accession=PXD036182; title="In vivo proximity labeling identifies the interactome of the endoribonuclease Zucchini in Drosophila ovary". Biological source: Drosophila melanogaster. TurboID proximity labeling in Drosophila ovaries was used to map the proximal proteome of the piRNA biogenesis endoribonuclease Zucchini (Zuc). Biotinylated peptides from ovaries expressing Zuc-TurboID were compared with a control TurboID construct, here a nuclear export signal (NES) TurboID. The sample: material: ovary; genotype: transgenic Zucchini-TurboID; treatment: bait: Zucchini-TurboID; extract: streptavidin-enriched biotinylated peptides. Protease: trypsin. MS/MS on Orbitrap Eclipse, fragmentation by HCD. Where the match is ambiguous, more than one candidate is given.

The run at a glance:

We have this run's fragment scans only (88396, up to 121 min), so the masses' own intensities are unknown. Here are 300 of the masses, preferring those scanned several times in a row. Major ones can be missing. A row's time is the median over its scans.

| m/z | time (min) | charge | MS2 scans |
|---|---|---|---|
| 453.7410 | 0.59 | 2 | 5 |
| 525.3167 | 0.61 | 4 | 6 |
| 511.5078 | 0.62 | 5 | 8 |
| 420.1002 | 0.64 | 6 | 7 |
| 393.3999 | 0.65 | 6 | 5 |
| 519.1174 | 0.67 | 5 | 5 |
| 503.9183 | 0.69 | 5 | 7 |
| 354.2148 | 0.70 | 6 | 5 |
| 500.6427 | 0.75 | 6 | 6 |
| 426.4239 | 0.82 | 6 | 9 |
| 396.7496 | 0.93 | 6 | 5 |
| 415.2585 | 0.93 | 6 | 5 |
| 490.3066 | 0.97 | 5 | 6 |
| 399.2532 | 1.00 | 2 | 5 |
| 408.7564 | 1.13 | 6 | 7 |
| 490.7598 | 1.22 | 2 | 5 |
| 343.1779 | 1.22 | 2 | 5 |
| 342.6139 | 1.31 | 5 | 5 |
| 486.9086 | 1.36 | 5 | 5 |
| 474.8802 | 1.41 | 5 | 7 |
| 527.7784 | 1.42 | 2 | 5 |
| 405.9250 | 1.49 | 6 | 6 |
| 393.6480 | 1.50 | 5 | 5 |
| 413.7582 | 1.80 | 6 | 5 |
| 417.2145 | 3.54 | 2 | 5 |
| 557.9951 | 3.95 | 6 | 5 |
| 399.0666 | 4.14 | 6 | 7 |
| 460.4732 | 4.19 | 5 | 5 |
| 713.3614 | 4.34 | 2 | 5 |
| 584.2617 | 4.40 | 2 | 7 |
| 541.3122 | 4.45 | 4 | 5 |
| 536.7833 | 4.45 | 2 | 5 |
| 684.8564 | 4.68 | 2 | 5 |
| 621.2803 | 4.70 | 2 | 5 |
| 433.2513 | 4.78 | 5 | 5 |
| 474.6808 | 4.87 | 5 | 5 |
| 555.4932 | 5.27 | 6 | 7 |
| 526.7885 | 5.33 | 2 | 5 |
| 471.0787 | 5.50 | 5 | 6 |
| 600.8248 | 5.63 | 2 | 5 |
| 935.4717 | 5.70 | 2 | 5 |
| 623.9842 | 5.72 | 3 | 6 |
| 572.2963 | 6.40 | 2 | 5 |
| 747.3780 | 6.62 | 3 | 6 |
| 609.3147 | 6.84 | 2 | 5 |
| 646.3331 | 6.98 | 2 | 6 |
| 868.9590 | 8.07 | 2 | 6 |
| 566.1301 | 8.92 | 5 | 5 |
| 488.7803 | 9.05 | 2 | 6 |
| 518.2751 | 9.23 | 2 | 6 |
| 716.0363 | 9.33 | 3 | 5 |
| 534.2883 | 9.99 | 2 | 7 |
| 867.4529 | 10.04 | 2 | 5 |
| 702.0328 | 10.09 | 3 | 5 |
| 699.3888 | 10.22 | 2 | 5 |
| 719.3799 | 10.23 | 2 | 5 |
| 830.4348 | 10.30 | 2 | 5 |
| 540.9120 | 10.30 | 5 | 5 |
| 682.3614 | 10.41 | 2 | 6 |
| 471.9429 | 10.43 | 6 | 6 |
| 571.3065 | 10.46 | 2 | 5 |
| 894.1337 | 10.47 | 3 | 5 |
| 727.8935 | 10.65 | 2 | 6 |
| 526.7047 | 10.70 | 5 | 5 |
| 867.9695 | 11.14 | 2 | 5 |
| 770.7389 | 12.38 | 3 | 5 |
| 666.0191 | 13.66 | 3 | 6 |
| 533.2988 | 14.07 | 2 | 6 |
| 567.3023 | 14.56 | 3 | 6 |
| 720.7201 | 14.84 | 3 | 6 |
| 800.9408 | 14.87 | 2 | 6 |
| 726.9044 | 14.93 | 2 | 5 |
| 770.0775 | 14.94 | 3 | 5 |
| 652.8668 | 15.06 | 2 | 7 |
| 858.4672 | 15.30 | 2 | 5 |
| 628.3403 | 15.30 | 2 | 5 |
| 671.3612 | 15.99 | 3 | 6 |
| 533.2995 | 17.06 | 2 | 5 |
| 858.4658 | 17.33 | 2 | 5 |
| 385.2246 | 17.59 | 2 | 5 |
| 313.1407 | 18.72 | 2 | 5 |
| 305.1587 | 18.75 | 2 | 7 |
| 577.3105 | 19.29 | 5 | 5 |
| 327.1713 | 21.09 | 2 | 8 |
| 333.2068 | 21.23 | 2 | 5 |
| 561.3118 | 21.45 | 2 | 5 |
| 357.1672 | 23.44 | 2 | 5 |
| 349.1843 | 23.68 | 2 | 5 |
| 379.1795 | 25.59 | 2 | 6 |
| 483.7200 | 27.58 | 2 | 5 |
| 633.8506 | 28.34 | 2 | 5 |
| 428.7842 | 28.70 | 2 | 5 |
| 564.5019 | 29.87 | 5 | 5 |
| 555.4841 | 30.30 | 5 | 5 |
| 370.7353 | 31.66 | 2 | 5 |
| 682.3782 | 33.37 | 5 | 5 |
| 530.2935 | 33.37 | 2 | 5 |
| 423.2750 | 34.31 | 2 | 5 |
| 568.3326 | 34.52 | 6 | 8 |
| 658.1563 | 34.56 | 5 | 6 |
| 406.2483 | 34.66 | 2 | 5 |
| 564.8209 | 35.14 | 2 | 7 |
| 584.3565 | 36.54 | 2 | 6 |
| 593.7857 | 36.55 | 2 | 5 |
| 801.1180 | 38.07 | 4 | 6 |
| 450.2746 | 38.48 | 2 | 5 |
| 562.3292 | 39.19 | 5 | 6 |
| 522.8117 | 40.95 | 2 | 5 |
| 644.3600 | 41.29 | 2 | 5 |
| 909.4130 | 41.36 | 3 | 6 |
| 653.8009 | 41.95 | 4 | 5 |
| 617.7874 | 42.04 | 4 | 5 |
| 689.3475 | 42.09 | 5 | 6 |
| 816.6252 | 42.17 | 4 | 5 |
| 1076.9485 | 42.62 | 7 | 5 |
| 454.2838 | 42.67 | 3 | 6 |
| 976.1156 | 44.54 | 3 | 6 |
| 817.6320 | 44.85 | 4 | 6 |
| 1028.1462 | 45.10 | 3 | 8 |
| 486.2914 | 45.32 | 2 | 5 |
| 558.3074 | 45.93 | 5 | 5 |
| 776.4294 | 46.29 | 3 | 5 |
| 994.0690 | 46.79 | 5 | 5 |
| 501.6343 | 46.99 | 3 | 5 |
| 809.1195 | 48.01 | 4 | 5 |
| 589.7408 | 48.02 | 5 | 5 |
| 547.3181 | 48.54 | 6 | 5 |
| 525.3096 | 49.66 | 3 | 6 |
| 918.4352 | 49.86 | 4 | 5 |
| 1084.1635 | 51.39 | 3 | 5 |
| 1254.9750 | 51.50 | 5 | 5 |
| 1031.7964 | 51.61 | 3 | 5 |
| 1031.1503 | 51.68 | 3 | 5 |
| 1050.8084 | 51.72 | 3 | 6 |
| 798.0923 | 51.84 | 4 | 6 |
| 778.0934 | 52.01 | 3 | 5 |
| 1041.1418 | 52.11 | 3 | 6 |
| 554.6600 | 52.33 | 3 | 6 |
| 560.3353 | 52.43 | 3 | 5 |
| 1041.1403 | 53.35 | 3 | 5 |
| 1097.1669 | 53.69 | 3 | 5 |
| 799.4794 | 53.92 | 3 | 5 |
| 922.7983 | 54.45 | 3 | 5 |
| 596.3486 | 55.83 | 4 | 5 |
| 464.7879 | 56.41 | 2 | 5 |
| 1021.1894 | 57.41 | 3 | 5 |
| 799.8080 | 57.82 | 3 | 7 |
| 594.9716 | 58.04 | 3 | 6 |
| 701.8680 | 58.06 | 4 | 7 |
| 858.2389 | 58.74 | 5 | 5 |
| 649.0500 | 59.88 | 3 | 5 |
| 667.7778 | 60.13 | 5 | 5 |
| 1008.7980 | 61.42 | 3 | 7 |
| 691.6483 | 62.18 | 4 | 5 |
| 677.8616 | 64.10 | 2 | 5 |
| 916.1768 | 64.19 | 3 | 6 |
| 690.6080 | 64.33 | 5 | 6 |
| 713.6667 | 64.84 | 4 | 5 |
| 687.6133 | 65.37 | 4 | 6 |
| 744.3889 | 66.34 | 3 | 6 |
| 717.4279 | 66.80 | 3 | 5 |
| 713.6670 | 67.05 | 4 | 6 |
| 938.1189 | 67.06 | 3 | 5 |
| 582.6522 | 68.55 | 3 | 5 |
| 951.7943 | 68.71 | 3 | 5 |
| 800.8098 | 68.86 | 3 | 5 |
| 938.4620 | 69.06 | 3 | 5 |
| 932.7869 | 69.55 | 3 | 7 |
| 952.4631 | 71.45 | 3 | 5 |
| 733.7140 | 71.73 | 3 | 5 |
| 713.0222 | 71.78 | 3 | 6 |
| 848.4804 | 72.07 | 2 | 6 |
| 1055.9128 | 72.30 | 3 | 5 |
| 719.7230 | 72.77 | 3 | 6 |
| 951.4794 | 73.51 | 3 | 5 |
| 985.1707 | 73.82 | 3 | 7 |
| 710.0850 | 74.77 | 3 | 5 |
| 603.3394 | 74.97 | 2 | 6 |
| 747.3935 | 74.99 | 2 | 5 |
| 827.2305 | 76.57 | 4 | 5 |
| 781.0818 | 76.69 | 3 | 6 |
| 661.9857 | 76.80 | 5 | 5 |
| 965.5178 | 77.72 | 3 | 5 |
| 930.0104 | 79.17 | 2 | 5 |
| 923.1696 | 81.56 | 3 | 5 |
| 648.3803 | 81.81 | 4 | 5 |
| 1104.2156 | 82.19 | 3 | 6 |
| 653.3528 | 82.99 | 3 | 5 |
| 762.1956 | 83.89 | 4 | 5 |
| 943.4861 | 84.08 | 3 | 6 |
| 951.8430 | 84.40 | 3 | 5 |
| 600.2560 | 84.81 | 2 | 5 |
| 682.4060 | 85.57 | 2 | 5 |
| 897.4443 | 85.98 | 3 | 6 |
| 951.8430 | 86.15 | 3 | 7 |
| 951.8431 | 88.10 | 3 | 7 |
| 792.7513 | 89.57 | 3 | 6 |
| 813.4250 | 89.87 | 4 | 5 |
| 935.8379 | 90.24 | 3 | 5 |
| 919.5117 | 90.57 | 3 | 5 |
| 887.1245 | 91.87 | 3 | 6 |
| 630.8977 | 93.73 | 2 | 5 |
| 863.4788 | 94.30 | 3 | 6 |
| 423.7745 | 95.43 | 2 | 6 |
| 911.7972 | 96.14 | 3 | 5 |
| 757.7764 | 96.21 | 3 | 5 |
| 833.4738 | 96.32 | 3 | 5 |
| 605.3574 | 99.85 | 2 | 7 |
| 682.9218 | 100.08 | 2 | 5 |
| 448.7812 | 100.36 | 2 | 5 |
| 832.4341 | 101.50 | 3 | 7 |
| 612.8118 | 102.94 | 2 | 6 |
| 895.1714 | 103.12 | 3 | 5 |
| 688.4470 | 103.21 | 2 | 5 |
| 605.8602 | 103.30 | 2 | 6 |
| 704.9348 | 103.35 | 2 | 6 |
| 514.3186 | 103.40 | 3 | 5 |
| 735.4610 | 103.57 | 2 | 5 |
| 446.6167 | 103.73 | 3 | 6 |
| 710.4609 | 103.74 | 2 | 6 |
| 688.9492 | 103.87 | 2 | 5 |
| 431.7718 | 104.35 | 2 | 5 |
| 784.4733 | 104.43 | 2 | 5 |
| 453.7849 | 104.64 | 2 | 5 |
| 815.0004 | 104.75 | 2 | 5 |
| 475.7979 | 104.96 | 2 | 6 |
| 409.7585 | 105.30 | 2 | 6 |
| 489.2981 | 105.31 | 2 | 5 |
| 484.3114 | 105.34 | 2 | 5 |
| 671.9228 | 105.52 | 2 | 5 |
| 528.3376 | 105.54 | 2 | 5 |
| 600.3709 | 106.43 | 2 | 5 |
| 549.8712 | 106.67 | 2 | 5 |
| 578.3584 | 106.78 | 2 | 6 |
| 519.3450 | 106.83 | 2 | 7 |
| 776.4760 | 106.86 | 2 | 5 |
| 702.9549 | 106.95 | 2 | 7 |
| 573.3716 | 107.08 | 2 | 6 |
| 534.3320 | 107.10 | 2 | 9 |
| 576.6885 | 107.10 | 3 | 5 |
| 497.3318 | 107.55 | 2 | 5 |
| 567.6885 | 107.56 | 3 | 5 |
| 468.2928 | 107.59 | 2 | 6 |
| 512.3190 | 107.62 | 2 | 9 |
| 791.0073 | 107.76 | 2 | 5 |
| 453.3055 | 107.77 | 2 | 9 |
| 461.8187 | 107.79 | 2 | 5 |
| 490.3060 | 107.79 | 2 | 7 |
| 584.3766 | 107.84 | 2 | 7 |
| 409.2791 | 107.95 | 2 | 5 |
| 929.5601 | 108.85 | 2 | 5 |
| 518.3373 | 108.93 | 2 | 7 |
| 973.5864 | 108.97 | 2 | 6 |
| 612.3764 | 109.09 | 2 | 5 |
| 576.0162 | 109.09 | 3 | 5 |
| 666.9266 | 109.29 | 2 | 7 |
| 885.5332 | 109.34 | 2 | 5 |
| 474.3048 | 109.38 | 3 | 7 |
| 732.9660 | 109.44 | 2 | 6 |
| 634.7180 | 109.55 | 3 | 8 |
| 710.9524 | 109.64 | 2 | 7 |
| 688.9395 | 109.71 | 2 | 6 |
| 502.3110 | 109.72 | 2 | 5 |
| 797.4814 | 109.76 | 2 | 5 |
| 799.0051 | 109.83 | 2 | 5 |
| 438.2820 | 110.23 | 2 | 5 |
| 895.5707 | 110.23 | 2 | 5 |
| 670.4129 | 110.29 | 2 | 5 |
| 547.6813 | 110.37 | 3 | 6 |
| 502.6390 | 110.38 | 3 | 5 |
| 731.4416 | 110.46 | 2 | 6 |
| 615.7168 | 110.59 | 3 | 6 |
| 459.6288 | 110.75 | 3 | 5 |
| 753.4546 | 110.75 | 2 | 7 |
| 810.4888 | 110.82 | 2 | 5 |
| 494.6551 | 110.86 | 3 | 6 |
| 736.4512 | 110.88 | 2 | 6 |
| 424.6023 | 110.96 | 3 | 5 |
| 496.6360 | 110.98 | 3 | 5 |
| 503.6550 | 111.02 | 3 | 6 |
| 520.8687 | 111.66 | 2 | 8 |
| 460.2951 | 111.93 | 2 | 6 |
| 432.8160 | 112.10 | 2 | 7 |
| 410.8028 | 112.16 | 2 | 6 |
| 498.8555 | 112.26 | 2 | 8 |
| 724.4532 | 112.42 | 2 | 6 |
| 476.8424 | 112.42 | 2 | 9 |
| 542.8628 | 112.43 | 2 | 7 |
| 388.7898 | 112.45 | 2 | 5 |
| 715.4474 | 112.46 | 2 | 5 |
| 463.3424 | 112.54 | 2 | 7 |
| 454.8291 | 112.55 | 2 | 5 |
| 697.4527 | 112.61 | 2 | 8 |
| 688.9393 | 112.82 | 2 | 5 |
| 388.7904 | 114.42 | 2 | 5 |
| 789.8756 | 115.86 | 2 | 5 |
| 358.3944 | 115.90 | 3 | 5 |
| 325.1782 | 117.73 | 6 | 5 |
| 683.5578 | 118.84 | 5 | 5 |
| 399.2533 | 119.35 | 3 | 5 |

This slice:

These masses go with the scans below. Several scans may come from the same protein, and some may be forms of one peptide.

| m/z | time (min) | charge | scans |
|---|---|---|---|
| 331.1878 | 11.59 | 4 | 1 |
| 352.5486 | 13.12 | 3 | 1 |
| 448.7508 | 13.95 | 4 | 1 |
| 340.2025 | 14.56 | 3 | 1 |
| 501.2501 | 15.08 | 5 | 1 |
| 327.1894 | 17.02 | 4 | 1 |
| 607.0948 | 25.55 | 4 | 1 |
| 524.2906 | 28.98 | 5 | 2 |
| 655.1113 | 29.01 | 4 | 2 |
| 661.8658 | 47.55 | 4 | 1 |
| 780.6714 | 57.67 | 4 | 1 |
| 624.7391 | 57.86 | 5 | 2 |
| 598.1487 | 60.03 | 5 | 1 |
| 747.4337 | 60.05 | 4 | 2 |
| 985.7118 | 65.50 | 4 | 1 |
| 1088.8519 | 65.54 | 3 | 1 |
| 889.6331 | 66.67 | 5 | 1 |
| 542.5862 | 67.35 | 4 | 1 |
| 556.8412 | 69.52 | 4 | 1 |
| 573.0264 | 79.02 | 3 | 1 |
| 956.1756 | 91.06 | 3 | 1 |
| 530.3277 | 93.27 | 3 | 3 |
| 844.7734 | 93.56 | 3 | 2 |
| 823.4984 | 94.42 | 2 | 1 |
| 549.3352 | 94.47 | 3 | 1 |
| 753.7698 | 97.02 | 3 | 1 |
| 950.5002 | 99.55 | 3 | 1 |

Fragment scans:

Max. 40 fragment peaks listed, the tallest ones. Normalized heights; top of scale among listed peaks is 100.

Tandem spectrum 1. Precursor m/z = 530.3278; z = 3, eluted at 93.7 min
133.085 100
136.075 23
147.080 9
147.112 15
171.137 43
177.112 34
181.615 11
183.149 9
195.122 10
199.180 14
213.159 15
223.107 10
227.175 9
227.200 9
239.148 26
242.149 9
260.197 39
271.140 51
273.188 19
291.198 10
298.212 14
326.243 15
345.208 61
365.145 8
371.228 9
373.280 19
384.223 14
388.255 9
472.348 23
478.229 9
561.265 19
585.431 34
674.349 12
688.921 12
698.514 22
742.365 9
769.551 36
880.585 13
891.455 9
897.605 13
Fragment ions: 147.112 y1 +K; 260.197 y2 +L; 373.280 y3 +L; 472.348 y4 +V; 585.431 y5 +L; 698.514 y6 +L; 769.551 y7 +A; 897.605 y8 +Q; 365.145 b3 +YSN; 478.229 b4 +L; 891.455 b8; 880.585 y8-NH3; 561.265 b5-H2O; 674.349 b6-H2O; 223.107 a2; 298.212 internal ALL; 326.243 internal LLV; 136.075 imm(Y)
Putative peptide: YSNLTLQALLVLLK (prob. 0.99)

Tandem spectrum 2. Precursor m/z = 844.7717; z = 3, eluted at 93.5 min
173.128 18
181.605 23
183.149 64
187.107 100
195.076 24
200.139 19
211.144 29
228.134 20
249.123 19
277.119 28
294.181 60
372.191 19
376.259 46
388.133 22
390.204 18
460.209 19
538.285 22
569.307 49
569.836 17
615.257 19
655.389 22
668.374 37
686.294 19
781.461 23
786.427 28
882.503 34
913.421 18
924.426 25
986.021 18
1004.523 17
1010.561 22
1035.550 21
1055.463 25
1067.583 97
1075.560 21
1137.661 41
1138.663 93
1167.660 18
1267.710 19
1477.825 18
Fragment ions: 294.181 y2 +FK; 569.307 y4 +FQ; 668.374 y5 +V; 781.461 y6 +L; 882.503 y7 +T; 1010.561 y8 +Q; 1067.583 y9 +G; 1267.710 y11 +TV; 1477.825 y13 +PL; 277.119 b2 +EF; 390.204 b3 +L; 924.426 b8; 1055.463 b9 +M; 372.191 b3-H2O; 249.123 a2
Putative peptide: EFLMQFAGMPLTVGQTLVFQFK (prob. 0.99)

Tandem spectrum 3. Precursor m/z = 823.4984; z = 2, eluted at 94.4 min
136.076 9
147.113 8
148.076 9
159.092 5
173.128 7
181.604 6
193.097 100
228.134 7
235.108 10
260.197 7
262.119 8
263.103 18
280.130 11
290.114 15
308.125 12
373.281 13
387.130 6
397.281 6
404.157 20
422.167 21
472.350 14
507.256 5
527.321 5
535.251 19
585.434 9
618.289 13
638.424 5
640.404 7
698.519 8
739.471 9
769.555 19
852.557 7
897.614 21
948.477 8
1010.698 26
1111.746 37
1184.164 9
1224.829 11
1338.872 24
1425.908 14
Relative to scan 1, this peptide measures about 57.02 Da heavier. Recurring here: that scan's y1, y2, y3, y4, y5, y6, y7 and y8. Moved by the same mass: scan 1's b3 to 422.167, b4 to 535.251, b8 to 948.477.
Fragment ions: 147.113 y1 +K; 260.197 y2 +L; 373.281 y3 +L; 472.350 y4 +V; 585.434 y5 +L; 698.519 y6 +L; 769.555 y7 +A; 897.614 y8 +Q; 1010.698 y9 +L; 1111.746 y10 +T; 1224.829 y11 +L; 1338.872 y12 +N; 1425.908 y13 +S; 308.125 b2 +(+57.02)-YS; 422.167 b3 +N; 535.251 b4 +L; 948.477 b8; 290.114 b2-H2O; 404.157 b3-H2O; 618.289 b5-H2O; 193.097 a1; 280.130 a2; 507.256 a4; 228.134 internal NL; 397.281 internal ALLV; 136.076 imm(Y)
Putative peptide: (+57.02)-YSNLTLQALLVLLK (prob. 0.85) or anything else (prob. 0.15)

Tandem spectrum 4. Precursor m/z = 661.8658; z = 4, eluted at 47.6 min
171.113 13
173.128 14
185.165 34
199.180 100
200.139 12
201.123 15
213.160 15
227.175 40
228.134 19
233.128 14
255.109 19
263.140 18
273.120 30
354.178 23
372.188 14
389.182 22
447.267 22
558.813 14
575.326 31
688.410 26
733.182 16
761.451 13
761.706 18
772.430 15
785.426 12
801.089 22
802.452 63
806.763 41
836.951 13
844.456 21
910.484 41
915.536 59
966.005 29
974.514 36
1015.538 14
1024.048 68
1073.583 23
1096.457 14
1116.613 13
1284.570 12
Fragment ions: 447.267 y4; 575.326 y5 +Q; 688.410 y6 +L; 802.452 y7 +N; 915.536 y8 +L; 772.430 y14++; 836.951 y15++ +E; 910.484 y16++ +F; 974.514 y17++ +Q; 1024.048 y18++ +V; 1073.583 y19++ +V; 806.763 y22+++ +GNT; 844.456 y23+++ +L; 227.175 b2 +IL; 785.426 y7-NH3; 966.005 y17-NH3++; 1015.538 y18-NH3++; 199.180 a2; 171.113 internal LG; 173.128 internal TV-CO; 185.165 internal VL-CO; 200.139 internal KA; 201.123 internal TV; 213.160 internal VL; 228.134 internal VQ; 255.109 internal GNT-H2O; 273.120 internal GNT; 372.188 internal GNTV
Putative peptide: ILGNTVVQFEKAENSVLNLQGRSK (prob. 0.99)

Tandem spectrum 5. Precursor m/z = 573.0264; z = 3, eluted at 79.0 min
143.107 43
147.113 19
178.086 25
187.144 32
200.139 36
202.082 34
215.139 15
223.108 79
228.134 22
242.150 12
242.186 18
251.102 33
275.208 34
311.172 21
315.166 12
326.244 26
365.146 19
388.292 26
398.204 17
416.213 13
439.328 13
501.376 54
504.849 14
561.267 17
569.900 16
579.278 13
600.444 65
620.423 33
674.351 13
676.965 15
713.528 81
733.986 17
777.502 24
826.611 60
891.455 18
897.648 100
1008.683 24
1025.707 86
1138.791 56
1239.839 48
Relative to scan 1, the neutral mass is about 128.10 Da heavier. Shared peaks include scan 1's b3, b8 and y1. Shifted by that mass: that scan's y2 to 388.292 (y3 here), y3 to 501.376 (y4 here), y4 to 600.444 (y5 here), y5 to 713.528 (y6 here), y6 to 826.611 (y7 here).
Fragment ions: 147.113 y1 +K; 275.208 y2 +K; 388.292 y3 +L; 501.376 y4 +L; 600.444 y5 +V; 713.528 y6 +L; 826.611 y7 +L; 897.648 y8 +A; 1025.707 y9 +Q; 1138.791 y10 +L; 569.900 y10++; 1239.839 y11 +T; 620.423 y11++; 676.965 y12++ +L; 733.986 y13++ +N; 777.502 y14++ +S; 251.102 b2 +YS; 365.146 b3 +N; 579.278 b5 +LT; 891.455 b8 +LQA; 1008.683 y9-NH3; 504.849 y9-NH3++; 561.267 b5-H2O; 674.351 b6-H2O; 223.108 a2; 187.144 internal LT-CO; 200.139 internal NL-CO; 202.082 internal SN; 215.139 internal LT; 228.134 internal NL; 242.150 internal LQ; 242.186 internal LK; 315.166 internal SNL; 326.244 internal LLV; 416.213 internal SNLT; 439.328 internal LLVL
Putative peptide: YSNLTLQALLVLLKK (prob. 0.99)

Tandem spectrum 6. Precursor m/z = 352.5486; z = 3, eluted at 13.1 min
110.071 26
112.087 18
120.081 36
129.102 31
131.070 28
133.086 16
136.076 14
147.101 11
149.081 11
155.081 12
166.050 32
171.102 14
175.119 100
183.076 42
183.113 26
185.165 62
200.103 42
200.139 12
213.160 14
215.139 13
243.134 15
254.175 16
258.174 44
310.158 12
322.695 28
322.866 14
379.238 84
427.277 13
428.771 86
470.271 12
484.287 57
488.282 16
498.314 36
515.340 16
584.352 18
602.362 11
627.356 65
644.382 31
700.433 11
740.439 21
Fragment ions: 175.119 y1 +R; 515.340 y4 +ALR; 258.174 y4++; 644.382 y5 +E; 322.695 y5++; 379.238 y6++ +I; 428.771 y7++ +V; 200.103 b2 +AQ; 427.277 y3-NH3; 498.314 y4-NH3; 627.356 y5-NH3; 740.439 y6-NH3; 484.287 y8-NH3++; 183.076 b2-NH3; 185.165 internal VI-CO; 213.160 internal VI; 215.139 internal IE-CO; 243.134 internal IE; 470.271 internal EALR; 112.087 imm(R-NH3)
Putative peptide: AQVIEALRR (prob. 0.99)

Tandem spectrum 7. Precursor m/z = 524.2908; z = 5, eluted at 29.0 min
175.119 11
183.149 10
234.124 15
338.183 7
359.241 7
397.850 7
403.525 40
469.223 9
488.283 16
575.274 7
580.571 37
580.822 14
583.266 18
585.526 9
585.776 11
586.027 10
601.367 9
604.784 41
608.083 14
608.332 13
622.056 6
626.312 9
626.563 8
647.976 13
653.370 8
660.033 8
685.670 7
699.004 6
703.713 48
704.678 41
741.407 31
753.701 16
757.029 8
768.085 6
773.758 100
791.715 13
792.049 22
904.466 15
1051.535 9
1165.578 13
Fragment ions: 175.119 y1 +R; 359.241 y3 +AL; 488.283 y4 +E; 601.367 y5 +I; 660.033 y17+++; 703.713 y18+++ +M; 741.407 y19+++ +I; 773.758 y20+++ +P
Putative peptide: IGQPIMSVRSSDRYKAQVIEALR (prob. 0.90)

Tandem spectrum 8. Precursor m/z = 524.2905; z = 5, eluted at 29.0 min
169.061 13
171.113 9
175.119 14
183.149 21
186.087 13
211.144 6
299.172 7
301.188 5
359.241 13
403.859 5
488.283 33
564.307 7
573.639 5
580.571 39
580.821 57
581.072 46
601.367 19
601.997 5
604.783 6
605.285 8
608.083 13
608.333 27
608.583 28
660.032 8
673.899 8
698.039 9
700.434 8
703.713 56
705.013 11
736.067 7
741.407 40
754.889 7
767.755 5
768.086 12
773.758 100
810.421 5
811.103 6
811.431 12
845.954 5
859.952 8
The same precursor as scan 7 and at about the same time. Shared peaks include scan 7's y1, y3, y4, y5, y17+++, y18+++, y19+++ and y20+++.
Fragment ions: 175.119 y1 +R; 359.241 y3 +AL; 488.283 y4 +E; 601.367 y5 +I; 301.188 y5++; 700.434 y6 +V; 673.899 y11++; 660.032 y17+++; 703.713 y18+++ +M; 741.407 y19+++ +I; 773.758 y20+++ +P; 171.113 b2 +IG; 299.172 b3 +Q; 859.952 b15++; 573.639 b15+++; 183.149 internal PI-CO; 186.087 internal GQ; 211.144 internal PI
Putative peptide: IGQPIMSVRSSDRYKAQVIEALR (prob. 0.99)

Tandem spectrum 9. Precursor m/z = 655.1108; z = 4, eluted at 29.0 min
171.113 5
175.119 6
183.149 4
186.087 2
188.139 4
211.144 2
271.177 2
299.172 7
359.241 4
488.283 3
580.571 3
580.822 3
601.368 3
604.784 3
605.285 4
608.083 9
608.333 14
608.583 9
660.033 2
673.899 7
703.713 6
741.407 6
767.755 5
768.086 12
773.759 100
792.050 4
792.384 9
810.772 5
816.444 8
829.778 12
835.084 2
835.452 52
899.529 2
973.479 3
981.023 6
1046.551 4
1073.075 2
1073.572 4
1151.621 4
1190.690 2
The same neutral mass as scan 8, at another charge and at about the same time. Recurring here: that scan's y3, y4, y5, y11++, y17+++, y18+++, y19+++ and y20+++.
Fragment ions: 175.119 y1 +R; 359.241 y3 +AL; 488.283 y4 +E; 601.368 y5 +I; 899.529 y8 +AQV; 1190.690 y10 +YK; 673.899 y11++ +R; 660.033 y17+++; 703.713 y18+++ +M; 741.407 y19+++ +I; 773.759 y20+++ +P; 580.571 y20++++; 816.444 y21+++ +Q; 835.452 y22+++ +G; 171.113 b2 +IG; 299.172 b3 +Q; 981.023 y17-NH3++; 1046.551 y18-NH3++; 1151.621 y20-NH3++; 271.177 a3; 183.149 internal PI-CO; 186.087 internal GQ; 211.144 internal PI; 580.822 y20++++ 13C
Putative peptide: IGQPIMSVRSSDRYKAQVIEALR (prob. 0.99)

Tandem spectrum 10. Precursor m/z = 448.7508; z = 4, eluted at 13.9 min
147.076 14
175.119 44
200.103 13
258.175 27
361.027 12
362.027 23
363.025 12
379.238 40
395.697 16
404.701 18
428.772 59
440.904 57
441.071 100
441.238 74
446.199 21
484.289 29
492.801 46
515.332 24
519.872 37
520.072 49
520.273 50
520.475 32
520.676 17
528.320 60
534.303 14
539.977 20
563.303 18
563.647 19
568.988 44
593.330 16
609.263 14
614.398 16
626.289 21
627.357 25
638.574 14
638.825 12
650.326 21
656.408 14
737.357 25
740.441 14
Compared with scan 6, this peptide measures about 736.35 Da heavier. The peaks in common include that scan's y1, y4++, y6++ and y7++.
Fragment ions: 175.119 y1 +R; 258.175 y4++ +ALR; 379.238 y6++ +IE; 428.772 y7++ +V; 492.801 y8++ +Q; 528.320 y9++ +A; 539.977 y13+++; 568.988 y14+++ +S; 446.199 b4; 609.263 b5 +Y; 737.357 b6 +K; 404.701 b7++ +A; 627.357 y5-NH3; 740.441 y6-NH3; 484.289 y8-NH3++; 395.697 b7-H2O++; 147.076 a2; 200.103 internal AQ
Putative peptide: SSDRYKAQVIEALRR (prob. 0.99)

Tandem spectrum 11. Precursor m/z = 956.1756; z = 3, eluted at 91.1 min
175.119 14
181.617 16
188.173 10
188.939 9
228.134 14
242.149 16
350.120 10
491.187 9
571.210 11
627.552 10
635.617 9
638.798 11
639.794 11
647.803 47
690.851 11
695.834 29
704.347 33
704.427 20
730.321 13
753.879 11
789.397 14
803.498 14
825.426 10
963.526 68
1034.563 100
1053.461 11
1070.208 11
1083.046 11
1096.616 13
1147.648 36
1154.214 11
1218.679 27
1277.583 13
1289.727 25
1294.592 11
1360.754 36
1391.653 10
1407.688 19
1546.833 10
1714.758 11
Fragment ions: 175.119 y1 +R; 704.427 y6; 803.498 y7 +V; 963.526 y8 +C(+57.02); 1034.563 y9 +A; 1147.648 y10 +L; 1218.679 y11 +A; 1289.727 y12 +A; 1360.754 y13 +A; 242.149 b2 +QL; 1294.592 b11; 647.803 b11++; 1407.688 b12 +I; 704.347 b12++; 753.879 b13++ +V; 789.397 b14++ +A; 1277.583 b11-NH3; 638.798 b11-H2O++; 695.834 b12-NH3++; 228.134 internal NI
Putative peptide: QLLETHQSNENIVAAALAC(+57.02)VTTLTLR (prob. 0.90)

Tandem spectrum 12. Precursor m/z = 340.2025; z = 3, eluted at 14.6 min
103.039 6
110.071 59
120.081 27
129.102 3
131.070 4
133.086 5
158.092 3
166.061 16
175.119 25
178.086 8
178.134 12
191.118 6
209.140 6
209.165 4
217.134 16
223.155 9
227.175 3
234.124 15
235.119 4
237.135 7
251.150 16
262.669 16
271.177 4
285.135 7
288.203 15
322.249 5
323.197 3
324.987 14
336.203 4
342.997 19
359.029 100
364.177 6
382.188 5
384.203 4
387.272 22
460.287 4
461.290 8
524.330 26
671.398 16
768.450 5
Fragment ions: 175.119 y1 +R; 288.203 y2 +I; 387.272 y3 +V; 524.330 y4 +H; 262.669 y4++; 671.398 y5 +F; 336.203 y5++; 768.450 y6 +P; 251.150 b2 +LH; 158.092 y1-NH3; 271.177 y2-NH3; 223.155 a2; 209.140 internal HV-CO; 235.119 internal HP; 237.135 internal HV; 285.135 internal FH; 382.188 internal HPF; 384.203 internal FHV; 110.071 imm(H); 120.081 imm(F)
Putative peptide: LHPFHVIR (prob. 0.99)

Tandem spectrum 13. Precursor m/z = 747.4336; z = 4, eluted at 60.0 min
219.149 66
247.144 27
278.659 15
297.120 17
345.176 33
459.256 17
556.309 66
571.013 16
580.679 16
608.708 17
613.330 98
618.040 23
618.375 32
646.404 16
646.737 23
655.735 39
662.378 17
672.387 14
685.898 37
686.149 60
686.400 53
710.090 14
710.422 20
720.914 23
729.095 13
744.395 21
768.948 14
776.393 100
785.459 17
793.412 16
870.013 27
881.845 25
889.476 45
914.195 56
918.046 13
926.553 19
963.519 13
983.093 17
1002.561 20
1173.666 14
Fragment ions: 459.256 y5; 556.309 y6 +P; 278.659 y6++; 613.330 y7 +G; 776.393 y8 +Y; 889.476 y9 +L; 1002.561 y10 +L; 768.948 y15++; 918.046 y18++ +GIK; 881.845 y25+++; 914.195 y26+++ +P; 685.898 y26++++; 247.144 b2 +VF; 345.176 y4-NH3; 219.149 a2; 686.149 y26++++ 13C; 686.400 y26++++ 13C2
Putative peptide: VFPPELVEQLGIKHVKGILLYGPPGTGK (prob. 0.90)

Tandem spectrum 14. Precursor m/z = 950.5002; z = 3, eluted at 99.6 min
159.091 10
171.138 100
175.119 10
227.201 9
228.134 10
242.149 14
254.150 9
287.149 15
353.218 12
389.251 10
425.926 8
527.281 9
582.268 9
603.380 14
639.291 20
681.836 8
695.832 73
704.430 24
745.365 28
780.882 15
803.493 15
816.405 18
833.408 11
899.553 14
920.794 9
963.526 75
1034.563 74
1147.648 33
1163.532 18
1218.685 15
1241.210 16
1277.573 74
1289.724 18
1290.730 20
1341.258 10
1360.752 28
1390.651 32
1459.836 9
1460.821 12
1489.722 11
Against scan 11, this peptide measures about 17.03 Da lighter. The peaks in common include scan 11's y6, y7, y8, y9, y10, y11, y12 and y13. Shifted by that mass, divided by the ion's charge: scan 11's b11 to 1277.573, b11++ to 639.291, b12 to 1390.651, b12++ to 695.832, b13++ to 745.365.
Fragment ions: 175.119 y1 +R; 389.251 y3 +TL; 603.380 y5 +TL; 704.430 y6 +T; 803.493 y7 +V; 963.526 y8 +C(+57.02); 1034.563 y9 +A; 1147.648 y10 +L; 1218.685 y11 +A; 1289.724 y12 +A; 1360.752 y13 +A; 1459.836 y14 +V; 833.408 b7; 1163.532 b10 +SNE; 582.268 b10++; 1277.573 b11 +N; 639.291 b11++; 1390.651 b12 +I; 695.832 b12++; 1489.722 b13 +V; 745.365 b13++; 780.882 b14++ +A; 816.405 b15++ +A; 228.134 internal NI; 242.149 internal VAA; 1290.730 y12 13C
Putative peptide: (-17.03)-QLLETHQSNENIVAAALAC(+57.02)VTTLTLR (prob. 0.99)

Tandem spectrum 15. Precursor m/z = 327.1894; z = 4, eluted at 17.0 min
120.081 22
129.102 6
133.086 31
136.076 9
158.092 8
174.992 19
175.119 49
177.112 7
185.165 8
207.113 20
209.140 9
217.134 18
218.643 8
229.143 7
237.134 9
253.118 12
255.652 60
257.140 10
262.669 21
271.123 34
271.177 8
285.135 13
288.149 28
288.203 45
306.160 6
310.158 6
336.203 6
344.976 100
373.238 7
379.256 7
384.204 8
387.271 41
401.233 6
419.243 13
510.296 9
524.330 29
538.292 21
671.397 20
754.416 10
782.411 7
Compared with scan 12, this peptide measures about 287.14 Da heavier. The peaks in common include that scan's y1, y2, y3, y4, y4++, y5 and y5++. Moved by the same mass: that scan's b2 to 538.292 (b4 here).
Fragment ions: 175.119 y1 +R; 288.203 y2 +I; 387.271 y3 +V; 524.330 y4 +H; 262.669 y4++; 671.397 y5 +F; 336.203 y5++; 288.149 b2 +MR; 401.233 b3 +L; 538.292 b4 +H; 782.411 b6 +PF; 158.092 y1-NH3; 271.177 y2-NH3; 271.123 b2-NH3; 384.204 b3-NH3; 373.238 a3; 510.296 a4; 754.416 a6; 209.140 internal HV-CO; 237.134 internal HV; 257.140 internal FH-CO; 285.135 internal FH; 120.081 imm(F)
Putative peptide: MRLHPFHVIR (prob. 0.99)

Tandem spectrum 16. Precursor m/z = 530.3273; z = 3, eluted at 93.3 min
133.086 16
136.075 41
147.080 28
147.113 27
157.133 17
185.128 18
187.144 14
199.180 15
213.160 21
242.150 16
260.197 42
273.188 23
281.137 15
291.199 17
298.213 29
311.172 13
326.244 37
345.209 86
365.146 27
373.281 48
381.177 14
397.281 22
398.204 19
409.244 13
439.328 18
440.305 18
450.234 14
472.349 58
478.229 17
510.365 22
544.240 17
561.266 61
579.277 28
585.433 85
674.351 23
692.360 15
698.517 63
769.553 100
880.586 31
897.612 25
Same precursor as scan 1 and at about the same time. Shared peaks include that scan's y1, y2, y3, y4, y5, y6, y7 and y8.
Fragment ions: 147.113 y1 +K; 260.197 y2 +L; 373.281 y3 +L; 187.144 y3++; 472.349 y4 +V; 585.433 y5 +L; 698.517 y6 +L; 769.553 y7 +A; 897.612 y8 +Q; 365.146 b3 +YSN; 478.229 b4 +L; 579.277 b5 +T; 692.360 b6 +L; 880.586 y8-NH3; 561.266 b5-H2O; 674.351 b6-H2O; 450.234 a4; 157.133 internal AL-CO; 185.128 internal AL; 213.160 internal LV; 242.150 internal LQ; 298.213 internal ALL; 326.244 internal LLV; 397.281 internal ALLV; 439.328 internal LLVL; 136.075 imm(Y)
Putative peptide: YSNLTLQALLVLLK (prob. 0.99)

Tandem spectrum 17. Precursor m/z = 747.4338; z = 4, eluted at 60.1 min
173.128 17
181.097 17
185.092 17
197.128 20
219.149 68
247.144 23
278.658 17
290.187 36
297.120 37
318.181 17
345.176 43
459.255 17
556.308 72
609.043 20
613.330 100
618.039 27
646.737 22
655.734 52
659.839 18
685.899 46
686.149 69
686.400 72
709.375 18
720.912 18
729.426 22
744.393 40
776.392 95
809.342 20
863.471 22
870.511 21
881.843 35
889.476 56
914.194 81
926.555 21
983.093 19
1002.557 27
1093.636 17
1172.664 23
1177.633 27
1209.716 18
Same precursor as scan 13 and at about the same time. Recurring here: scan 13's y6++, y7, y8, y9, y10, y25+++, y26+++ and y26++++.
Fragment ions: 459.255 y5; 556.308 y6 +P; 278.658 y6++; 613.330 y7 +G; 776.392 y8 +Y; 889.476 y9 +L; 1002.557 y10 +L; 1172.664 y12 +GI; 881.843 y25+++; 914.194 y26+++ +P; 685.899 y26++++; 247.144 b2 +VF; 345.176 y4-NH3; 219.149 a2; 686.149 y26++++ 13C; 686.400 y26++++ 13C2
Putative peptide: VFPPELVEQLGIKHVKGILLYGPPGTGK (prob. 0.90)

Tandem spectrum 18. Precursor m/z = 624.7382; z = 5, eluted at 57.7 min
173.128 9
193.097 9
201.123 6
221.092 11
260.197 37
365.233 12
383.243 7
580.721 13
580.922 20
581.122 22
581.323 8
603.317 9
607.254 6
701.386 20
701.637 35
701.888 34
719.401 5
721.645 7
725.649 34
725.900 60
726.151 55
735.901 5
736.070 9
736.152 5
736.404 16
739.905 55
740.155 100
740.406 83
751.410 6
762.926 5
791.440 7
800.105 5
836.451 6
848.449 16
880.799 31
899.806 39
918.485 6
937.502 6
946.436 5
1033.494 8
Fragment ions: 260.197 y2 +LK; 603.317 y10++; 736.070 y18+++; 580.721 y24^5; 221.092 b2 +YG; 193.097 a2; 580.922 y24^5 13C; 581.122 y24^5 13C2; 581.323 y24^5 13C3; 736.404 y18+++ 13C
Putative peptide: YGPPLRTEYRLIVENLSSRVSWQDLK (prob. 0.60) or anything else (prob. 0.40)

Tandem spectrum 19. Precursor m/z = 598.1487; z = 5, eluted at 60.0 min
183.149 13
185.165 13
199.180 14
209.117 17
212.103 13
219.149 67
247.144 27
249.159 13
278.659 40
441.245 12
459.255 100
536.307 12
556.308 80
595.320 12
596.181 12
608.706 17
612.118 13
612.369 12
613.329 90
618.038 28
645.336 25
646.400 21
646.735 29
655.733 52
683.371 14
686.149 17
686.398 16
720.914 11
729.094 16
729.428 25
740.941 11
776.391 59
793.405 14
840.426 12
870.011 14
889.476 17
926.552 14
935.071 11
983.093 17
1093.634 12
Same neutral mass as scan 17, in a different charge state and at about the same time. Shared peaks include scan 17's b2, y5, y6, y6++, y7, y8 and y9.
Fragment ions: 459.255 y5; 556.308 y6 +P; 278.659 y6++; 613.329 y7 +G; 776.391 y8 +Y; 889.476 y9 +L; 612.369 y18+++; 247.144 b2 +VF; 441.245 b4 +PP; 683.371 b6 +EL; 595.320 y7-H2O; 219.149 a2; 536.307 internal PPELV
Putative peptide: VFPPELVEQLGIKHVKGILLYGPPGTGK (prob. 0.90)

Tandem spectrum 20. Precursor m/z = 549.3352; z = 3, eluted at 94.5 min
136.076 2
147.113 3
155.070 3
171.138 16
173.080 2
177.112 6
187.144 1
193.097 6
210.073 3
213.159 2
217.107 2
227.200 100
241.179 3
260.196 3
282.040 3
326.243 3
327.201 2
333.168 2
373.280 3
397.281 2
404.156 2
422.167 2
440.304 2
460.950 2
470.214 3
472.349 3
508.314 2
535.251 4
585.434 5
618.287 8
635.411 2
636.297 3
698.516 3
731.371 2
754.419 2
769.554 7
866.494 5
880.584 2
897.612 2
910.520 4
The same neutral mass as scan 3, in a different charge state and at about the same time. The peaks in common include that scan's y1, y2, y3, y4, y5, y6, y7 and y8.
Fragment ions: 147.113 y1 +K; 260.196 y2 +L; 373.280 y3 +L; 187.144 y3++; 472.349 y4 +V; 585.434 y5 +L; 698.516 y6 +L; 769.554 y7 +A; 897.612 y8 +Q; 422.167 b3 +(+57.02)-YSN; 535.251 b4 +L; 636.297 b5 +T; 880.584 y8-NH3; 404.156 b3-H2O; 618.287 b5-H2O; 731.371 b6-H2O; 193.097 a1; 326.243 internal LLV; 397.281 internal ALLV; 136.076 imm(Y)
Putative peptide: (+57.02)-YSNLTLQALLVLLK (prob. 0.75) or anything else (prob. 0.25)

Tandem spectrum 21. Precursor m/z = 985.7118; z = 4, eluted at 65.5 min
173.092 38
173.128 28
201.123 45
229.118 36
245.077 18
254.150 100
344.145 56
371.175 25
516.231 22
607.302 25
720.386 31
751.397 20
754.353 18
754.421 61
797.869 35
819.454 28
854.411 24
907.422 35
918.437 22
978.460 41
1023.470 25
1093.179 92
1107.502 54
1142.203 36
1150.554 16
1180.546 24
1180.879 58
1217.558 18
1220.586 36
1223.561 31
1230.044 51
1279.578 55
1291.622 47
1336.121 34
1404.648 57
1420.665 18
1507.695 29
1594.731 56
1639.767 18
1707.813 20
Fragment ions: 907.422 y7; 978.460 y8 +A; 1107.502 y9 +E; 1220.586 y10 +L; 1291.622 y11 +A; 1420.665 y12 +E; 1507.695 y13 +S; 754.353 y13++; 1594.731 y14 +S; 797.869 y14++; 1707.813 y15 +L; 854.411 y15++; 918.437 y16++ +Q; 1230.044 y21++; 1279.578 y22++ +V; 1336.121 y23++ +L; 1404.648 y24++ +H; 1093.179 y28+++; 1142.203 y29+++ +F; 1180.546 y30+++ +D; 1223.561 y31+++ +E; 173.092 b2 +AT; 516.231 b5 +VED; 254.150 b3-H2O; 173.128 internal TV-CO; 201.123 internal TV; 229.118 internal VE; 245.077 internal ED; 344.145 internal VED; 371.175 internal PLC(+57.02); 607.302 internal PLC(+57.02)VH; 720.386 internal PLC(+57.02)VHL; 1180.879 y30+++ 13C
Putative peptide: ATVEDFPLC(+57.02)VHLVSDEYEQLSSEALEAGRIC(+57.02)C(+57.02)NK (prob. 0.99)

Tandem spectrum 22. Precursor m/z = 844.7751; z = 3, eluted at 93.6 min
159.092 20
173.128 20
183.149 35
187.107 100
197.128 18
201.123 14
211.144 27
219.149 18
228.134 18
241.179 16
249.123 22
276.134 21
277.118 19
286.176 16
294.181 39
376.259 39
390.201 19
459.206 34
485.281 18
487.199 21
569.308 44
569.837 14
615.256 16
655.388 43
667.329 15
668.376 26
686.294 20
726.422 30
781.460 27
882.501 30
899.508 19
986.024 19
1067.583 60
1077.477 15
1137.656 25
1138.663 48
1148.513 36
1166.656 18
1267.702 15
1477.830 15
The same precursor as scan 2 and at about the same time. Shared peaks include that scan's y2, y4, y5, y6, y7, y9, y11 and y13.
Fragment ions: 294.181 y2 +FK; 569.308 y4 +FQ; 668.376 y5 +V; 781.460 y6 +L; 882.501 y7 +T; 1067.583 y9 +GQ; 1166.656 y10 +V; 1267.702 y11 +T; 1477.830 y13 +PL; 277.118 b2 +EF; 390.201 b3 +L; 249.123 a2; 276.134 internal FAG
Putative peptide: EFLMQFAGMPLTVGQTLVFQFK (prob. 0.99)

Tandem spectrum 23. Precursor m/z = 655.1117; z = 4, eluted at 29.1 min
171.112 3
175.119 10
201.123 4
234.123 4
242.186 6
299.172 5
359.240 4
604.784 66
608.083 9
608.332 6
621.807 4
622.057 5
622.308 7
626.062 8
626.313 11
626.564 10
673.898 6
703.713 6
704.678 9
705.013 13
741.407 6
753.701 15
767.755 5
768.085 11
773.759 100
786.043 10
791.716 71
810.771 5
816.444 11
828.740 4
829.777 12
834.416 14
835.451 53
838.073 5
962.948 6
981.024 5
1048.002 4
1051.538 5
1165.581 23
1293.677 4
Same neutral mass as scan 7, in a different charge state and at about the same time. Shared peaks include that scan's y1, y3, y18+++, y19+++ and y20+++.
Fragment ions: 175.119 y1 +R; 359.240 y3 +AL; 673.898 y11++; 703.713 y18+++; 741.407 y19+++ +I; 773.759 y20+++ +P; 816.444 y21+++ +Q; 835.451 y22+++ +G; 171.112 b2 +IG; 299.172 b3 +Q; 981.024 y17-NH3++
Putative peptide: IGQPIMSVRSSDRYKAQVIEALR (prob. 0.90)

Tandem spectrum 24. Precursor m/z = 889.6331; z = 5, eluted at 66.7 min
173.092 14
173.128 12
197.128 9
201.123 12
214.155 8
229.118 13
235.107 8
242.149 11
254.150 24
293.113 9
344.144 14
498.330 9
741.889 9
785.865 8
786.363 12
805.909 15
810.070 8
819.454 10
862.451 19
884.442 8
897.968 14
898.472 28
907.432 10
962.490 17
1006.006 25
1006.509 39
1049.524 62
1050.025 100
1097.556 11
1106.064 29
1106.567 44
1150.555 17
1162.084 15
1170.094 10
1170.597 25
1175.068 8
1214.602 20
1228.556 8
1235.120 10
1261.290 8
Fragment ions: 805.909 y13++; 862.451 y14++ +L; 897.968 y15++ +A; 962.490 y16++ +E; 1006.006 y17++ +S; 1049.524 y18++ +S; 1106.064 y19++ +L; 1170.094 y20++ +Q; 173.092 b2 +AT; 1097.556 y19-NH3++; 254.150 b3-H2O; 344.144 internal VED; 898.472 y15++ 13C; 1006.509 y17++ 13C; 1050.025 y18++ 13C; 1106.567 y19++ 13C; 1170.597 y20++ 13C
Putative peptide: ATVEDFPLC(+57.02)VHLVSDEYEQLSSEALEAGRIC(+57.02)C(+57.02)NKYLVK as its M+1 isotope (prob. 0.60) or anything else (prob. 0.40)

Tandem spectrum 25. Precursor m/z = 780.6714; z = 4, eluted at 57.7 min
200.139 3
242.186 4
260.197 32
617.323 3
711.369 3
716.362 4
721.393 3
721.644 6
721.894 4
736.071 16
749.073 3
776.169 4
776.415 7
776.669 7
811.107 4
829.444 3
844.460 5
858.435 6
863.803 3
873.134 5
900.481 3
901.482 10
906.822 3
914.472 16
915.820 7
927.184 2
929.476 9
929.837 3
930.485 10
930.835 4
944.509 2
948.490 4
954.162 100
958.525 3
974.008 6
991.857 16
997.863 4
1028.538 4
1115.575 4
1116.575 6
Fragment ions: 260.197 y2 +LK; 736.071 y18+++; 914.472 b8; 617.323 b10++ +YR; 844.460 b14++; 901.482 b15++ +N; 749.073 b19+++; 811.107 b21+++ +VS; 873.134 b22+++ +W; 915.820 b23+++ +Q; 954.162 b24+++ +D; 991.857 b25+++ +L; 242.186 y2-H2O; 858.435 y7-NH3; 721.393 b12-H2O++; 721.894 b12-NH3++; 776.169 p-H2O++++; 776.415 p-NH3++++; 776.669 p-NH3++++ 13C
Putative peptide: YGPPLRTEYRLIVENLSSRVSWQDLK (prob. 0.90)
Apparently also in the isolation window: AC(+57.02)C(+57.02)MLSNTTAISVAFSNLSYK (3+, m/z 780.03): 711.369 y6; 929.476 y8; 1028.538 y9; 1115.575 y10

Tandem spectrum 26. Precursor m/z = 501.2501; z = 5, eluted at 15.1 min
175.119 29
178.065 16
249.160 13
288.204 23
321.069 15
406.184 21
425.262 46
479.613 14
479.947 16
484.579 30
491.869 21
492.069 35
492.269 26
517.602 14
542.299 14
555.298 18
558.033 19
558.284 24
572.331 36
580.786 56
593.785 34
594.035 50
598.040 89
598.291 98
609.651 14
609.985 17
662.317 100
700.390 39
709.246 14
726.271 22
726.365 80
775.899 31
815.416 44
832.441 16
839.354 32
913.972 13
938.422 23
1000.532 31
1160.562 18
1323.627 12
Fragment ions: 175.119 y1 +R; 288.204 y2 +I; 425.262 y3 +H; 572.331 y4 +F; 700.390 y5 +Q; 815.416 y6 +D; 1000.532 y8 +GK; 1160.562 y9 +C(+57.02); 580.786 y9++; 1323.627 y10 +Y; 662.317 y10++; 726.365 y11++ +K; 484.579 y11+++; 775.899 y12++ +V; 517.602 y12+++; 832.441 y13++ +L; 555.298 y13+++; 913.972 y14++ +Y; 609.651 y14+++; 839.354 b6; 321.069 internal C(+57.02)C(+57.02); 609.985 y14+++ 13C
Putative peptide: IC(+57.02)C(+57.02)NKYLVKYC(+57.02)GKDQFHIR (prob. 0.99)

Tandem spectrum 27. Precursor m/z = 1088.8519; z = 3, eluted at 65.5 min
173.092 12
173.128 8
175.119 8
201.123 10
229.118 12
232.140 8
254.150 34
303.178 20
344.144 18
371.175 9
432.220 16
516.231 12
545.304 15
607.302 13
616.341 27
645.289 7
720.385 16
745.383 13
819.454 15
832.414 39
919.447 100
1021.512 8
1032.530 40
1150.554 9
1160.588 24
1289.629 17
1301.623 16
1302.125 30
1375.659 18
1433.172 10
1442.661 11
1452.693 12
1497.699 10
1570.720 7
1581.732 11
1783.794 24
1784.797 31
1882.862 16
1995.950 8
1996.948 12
Against scan 21, this peptide measures about 675.28 Da lighter. Recurring here: scan 21's b2 and b5. Shifted by that mass: scan 21's y7 to 232.140 (y2 here), y8 to 303.178 (y3 here), y9 to 432.220 (y4 here), y10 to 545.304 (y5 here), y11 to 616.341 (y6 here).
Fragment ions: 175.119 y1 +R; 232.140 y2 +G; 303.178 y3 +A; 432.220 y4 +E; 545.304 y5 +L; 616.341 y6 +A; 745.383 y7 +E; 832.414 y8 +S; 919.447 y9 +S; 1032.530 y10 +L; 1160.588 y11 +Q; 1289.629 y12 +E; 1452.693 y13 +Y; 1581.732 y14 +E; 1783.794 y16 +SD; 1882.862 y17 +V; 1995.950 y18 +L; 1301.623 y23++; 173.092 b2 +AT; 516.231 b5 +VED; 254.150 b3-H2O; 645.289 b6-H2O; 173.128 internal TV-CO; 201.123 internal TV; 229.118 internal VE; 344.144 internal VED; 371.175 internal PLC(+57.02); 607.302 internal PLC(+57.02)VH; 720.385 internal PLC(+57.02)VHL; 1302.125 y23++ 13C; 1784.797 y16 13C; 1996.948 y18 13C
Putative peptide: ATVEDFPLC(+57.02)VHLVSDEYEQLSSEALEAGR (prob. 0.99)

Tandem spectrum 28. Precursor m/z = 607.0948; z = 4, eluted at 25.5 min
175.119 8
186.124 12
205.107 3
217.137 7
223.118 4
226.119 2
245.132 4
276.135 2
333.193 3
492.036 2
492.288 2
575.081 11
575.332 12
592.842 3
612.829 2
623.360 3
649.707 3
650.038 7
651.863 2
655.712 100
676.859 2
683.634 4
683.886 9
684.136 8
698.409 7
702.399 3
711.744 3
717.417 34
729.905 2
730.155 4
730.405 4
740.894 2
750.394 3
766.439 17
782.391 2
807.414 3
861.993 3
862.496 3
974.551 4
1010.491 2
Fragment ions: 175.119 y1 +R; 702.399 y6; 623.360 y17+++; 655.712 y18+++ +P; 698.409 y19+++ +K; 717.417 y20+++ +G; 766.439 y21+++ +F; 575.081 y21++++; 592.842 y22++++ +A; 276.135 b3 +GAF; 862.496 b17++; 575.332 b17+++; 861.993 y16-NH3++; 974.551 y18-NH3++; 186.124 internal GK; 217.137 internal IM-CO; 226.119 internal PQ; 245.132 internal IM; 333.193 internal FGK
Putative peptide: GAFGKPQGTVARVRIGQPIMSVR (prob. 0.90)

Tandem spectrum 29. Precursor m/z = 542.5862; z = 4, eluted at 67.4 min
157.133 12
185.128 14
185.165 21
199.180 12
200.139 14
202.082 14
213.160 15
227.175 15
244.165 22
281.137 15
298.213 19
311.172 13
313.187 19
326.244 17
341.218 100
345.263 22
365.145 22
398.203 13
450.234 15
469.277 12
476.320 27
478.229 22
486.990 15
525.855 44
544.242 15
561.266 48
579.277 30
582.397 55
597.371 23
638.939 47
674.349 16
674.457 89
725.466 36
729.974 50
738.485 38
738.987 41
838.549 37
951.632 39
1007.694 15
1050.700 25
Relative to scan 5, this peptide measures about 450.26 Da heavier. Shared peaks include that scan's b3 and b5. Moved by the same mass: scan 5's y1 to 597.371 (y5 here), y2 to 725.466 (y6 here), y3 to 838.549 (y7 here), y4 to 951.632 (y8 here), y5 to 1050.700 (y9 here).
Fragment ions: 244.165 y2 +PK; 341.218 y3 +P; 469.277 y4 +Q; 597.371 y5 +K; 725.466 y6 +K; 838.549 y7 +L; 951.632 y8 +L; 476.320 y8++; 1050.700 y9 +V; 525.855 y9++; 582.397 y10++ +L; 638.939 y11++ +L; 674.457 y12++ +A; 738.485 y13++ +Q; 365.145 b3 +YSN; 478.229 b4 +L; 579.277 b5 +T; 729.974 y13-NH3++; 561.266 b5-H2O; 674.349 b6-H2O; 450.234 a4; 157.133 internal AL-CO; 185.128 internal AL; 185.165 internal LV-CO; 199.180 internal LL-CO; 202.082 internal SN; 213.160 internal LV; 227.175 internal LL; 298.213 internal ALL; 313.187 internal LQA; 326.244 internal LLV; 738.987 y13++ 13C
Putative peptide: YSNLTLQALLVLLKKQPPK (prob. 0.99)

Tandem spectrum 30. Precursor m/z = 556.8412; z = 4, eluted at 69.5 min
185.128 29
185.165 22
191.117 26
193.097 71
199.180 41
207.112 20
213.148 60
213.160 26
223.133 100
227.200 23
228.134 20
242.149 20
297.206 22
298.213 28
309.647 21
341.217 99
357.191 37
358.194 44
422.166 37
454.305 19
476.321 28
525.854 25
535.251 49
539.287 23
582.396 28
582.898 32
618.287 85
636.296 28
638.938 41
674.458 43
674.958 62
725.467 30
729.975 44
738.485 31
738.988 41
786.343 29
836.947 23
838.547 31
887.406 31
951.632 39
Relative to scan 29, the neutral mass is about 57.02 Da heavier. Recurring here: scan 29's y7, y8, y8++, y9++, y10++, y11++, y12++ and y13++. Moved by the same mass: that scan's b3 to 422.166, b4 to 535.251, b5 to 636.296.
Fragment ions: 341.217 y3 +PPK; 725.467 y6 +KKQ; 838.547 y7 +L; 951.632 y8 +L; 476.321 y8++; 525.854 y9++ +V; 582.396 y10++ +L; 638.938 y11++ +L; 674.458 y12++ +A; 738.485 y13++ +Q; 422.166 b3 +(+57.02)-YSN; 535.251 b4 +L; 636.296 b5 +T; 729.975 y13-NH3++; 618.287 b5-H2O; 193.097 a1; 185.128 internal AL; 185.165 internal LV-CO; 213.160 internal LV; 228.134 internal NL; 242.149 internal LQ; 298.213 internal ALL; 582.898 y10++ 13C; 674.958 y12++ 13C; 738.988 y13++ 13C
Putative peptide: (+57.02)-YSNLTLQALLVLLKKQPPK (prob. 0.70) or anything else (prob. 0.30)

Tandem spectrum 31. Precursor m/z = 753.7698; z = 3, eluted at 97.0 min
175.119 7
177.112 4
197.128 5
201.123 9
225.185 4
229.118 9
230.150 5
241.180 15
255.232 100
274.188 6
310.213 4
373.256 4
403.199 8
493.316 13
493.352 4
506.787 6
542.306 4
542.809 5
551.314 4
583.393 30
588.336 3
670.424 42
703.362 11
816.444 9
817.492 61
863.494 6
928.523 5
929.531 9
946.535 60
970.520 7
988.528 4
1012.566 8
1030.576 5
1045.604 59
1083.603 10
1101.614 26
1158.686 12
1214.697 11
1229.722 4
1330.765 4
Fragment ions: 175.119 y1 +R; 274.188 y2 +V; 373.256 y3 +V; 583.393 y5 +PL; 670.424 y6 +S; 817.492 y7 +F; 946.535 y8 +E; 1045.604 y9 +V; 1158.686 y10 +I; 1229.722 y11 +A; 1330.765 y12 +T; 230.150 b2 +TK; 588.336 b6; 703.362 b7 +D; 816.444 b8 +I; 929.531 b9 +L; 1030.576 b10 +T; 1101.614 b11 +A; 551.314 b11++; 1214.697 b12 +I; 928.523 y8-H2O; 1012.566 b10-H2O; 506.787 b10-H2O++; 1083.603 b11-H2O; 542.306 b11-H2O++; 201.123 internal SI; 229.118 internal ID; 310.213 internal PLV; 542.809 b11-H2O++ 13C
Putative peptide: TKSASIDILTAIVEFSPLVVR (prob. 0.99)

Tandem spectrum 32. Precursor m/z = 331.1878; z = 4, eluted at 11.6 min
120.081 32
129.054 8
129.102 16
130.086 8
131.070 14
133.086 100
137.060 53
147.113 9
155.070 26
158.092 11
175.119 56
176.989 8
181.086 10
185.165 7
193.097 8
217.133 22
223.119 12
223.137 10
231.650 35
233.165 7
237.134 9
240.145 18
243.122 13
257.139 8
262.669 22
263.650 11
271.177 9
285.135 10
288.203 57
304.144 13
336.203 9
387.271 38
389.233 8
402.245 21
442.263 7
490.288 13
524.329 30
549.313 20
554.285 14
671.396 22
Relative to scan 15, this peptide measures about 15.99 Da heavier. The peaks in common include that scan's y1, y2, y3, y4, y4++, y5 and y5++. Moved by the same mass: that scan's b2 to 304.144, b4 to 554.285.
Fragment ions: 175.119 y1 +R; 288.203 y2 +I; 387.271 y3 +V; 524.329 y4 +H; 262.669 y4++; 671.396 y5 +F; 336.203 y5++; 304.144 b2 +M(+15.99)R; 554.285 b4 +LH; 158.092 y1-NH3; 271.177 y2-NH3; 240.145 b2-CH4SO; 490.288 b4-CH4SO; 389.233 a3; 120.081 imm(F)
Putative peptide: M(+15.99)RLHPFHVIR (prob. 0.99)

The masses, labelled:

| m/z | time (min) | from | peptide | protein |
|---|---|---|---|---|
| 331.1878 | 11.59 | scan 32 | M(+15.99)RLHPFHVIR | RpL10 |
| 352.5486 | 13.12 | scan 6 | AQVIEALRR | RpL10 |
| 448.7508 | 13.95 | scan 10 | SSDRYKAQVIEALRR | RpL10 |
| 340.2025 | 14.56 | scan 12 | LHPFHVIR | RpL10 |
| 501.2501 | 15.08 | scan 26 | IC(+57.02)C(+57.02)NKYLVKYC(+57.02)GKDQFHIR | RpL10 |
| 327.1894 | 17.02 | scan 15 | MRLHPFHVIR | RpL10 |
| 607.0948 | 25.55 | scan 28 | GAFGKPQGTVARVRIGQPIMSVR | RpL10 |
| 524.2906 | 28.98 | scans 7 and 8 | IGQPIMSVRSSDRYKAQVIEALR | RpL10 |
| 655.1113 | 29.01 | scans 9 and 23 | IGQPIMSVRSSDRYKAQVIEALR | RpL10 |
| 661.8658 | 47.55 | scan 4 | ILGNTVVQFEKAENSVLNLQGRSK | Nsf2 |
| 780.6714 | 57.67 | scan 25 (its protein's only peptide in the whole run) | YGPPLRTEYRLIVENLSSRVSWQDLK | B52 (rests on one peptide) |
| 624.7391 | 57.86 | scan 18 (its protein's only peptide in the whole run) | YGPPLRTEYRLIVENLSSRVSWQDLK (uncertain) | B52, if the peptide is right (rests on one peptide) |
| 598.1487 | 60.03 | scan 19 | VFPPELVEQLGIKHVKGILLYGPPGTGK | Nsf2 |
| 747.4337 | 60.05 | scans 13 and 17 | VFPPELVEQLGIKHVKGILLYGPPGTGK | Nsf2 |
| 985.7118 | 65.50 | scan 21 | ATVEDFPLC(+57.02)VHLVSDEYEQLSSEALEAGRIC(+57.02)C(+57.02)NK | RpL10 |
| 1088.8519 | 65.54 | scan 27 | ATVEDFPLC(+57.02)VHLVSDEYEQLSSEALEAGR | RpL10 |
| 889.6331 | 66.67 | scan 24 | ATVEDFPLC(+57.02)VHLVSDEYEQLSSEALEAGRIC(+57.02)C(+57.02)NKYLVK as its M+1 isotope (uncertain) | RpL10, if the peptide is right |
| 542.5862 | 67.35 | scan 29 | YSNLTLQALLVLLKKQPPK | Nsf2 |
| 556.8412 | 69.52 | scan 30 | (+57.02)-YSNLTLQALLVLLKKQPPK (uncertain) | Nsf2, if the peptide is right |
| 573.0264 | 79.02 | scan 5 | YSNLTLQALLVLLKK | Nsf2 |
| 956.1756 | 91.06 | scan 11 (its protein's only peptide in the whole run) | QLLETHQSNENIVAAALAC(+57.02)VTTLTLR | CG5721 (rests on one peptide) |
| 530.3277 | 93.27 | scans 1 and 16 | YSNLTLQALLVLLK | Nsf2 |
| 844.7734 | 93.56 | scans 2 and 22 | EFLMQFAGMPLTVGQTLVFQFK | Nsf2 |
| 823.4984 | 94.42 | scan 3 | (+57.02)-YSNLTLQALLVLLK | Nsf2 |
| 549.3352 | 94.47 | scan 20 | (+57.02)-YSNLTLQALLVLLK (uncertain) | Nsf2, if the peptide is right |
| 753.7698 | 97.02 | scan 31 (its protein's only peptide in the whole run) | TKSASIDILTAIVEFSPLVVR | flfl (rests on one peptide) |
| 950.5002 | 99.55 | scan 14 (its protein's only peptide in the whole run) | (-17.03)-QLLETHQSNENIVAAALAC(+57.02)VTTLTLR | CG5721 (rests on one peptide) |

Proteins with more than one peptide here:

- Scans 1, 2, 3, 4, 5, 13, 16, 17, 19, 22 and 29: 6 peptides of Vesicle-fusing ATPase 2 (Nsf2, P54351). These scans cover residues 126-147, 182-205, 244-271 and 623-641 of its 752 residues. Scans 20 and 30 may belong here too.
- Scans 6, 7, 8, 9, 10, 12, 15, 21, 23, 26, 27, 28 and 32: 9 peptides of Large ribosomal subunit protein uL16 (RpL10, O61231). These scans cover residues 41-98 and 117-154 of its 218 residues. Scan 24 may belong here too.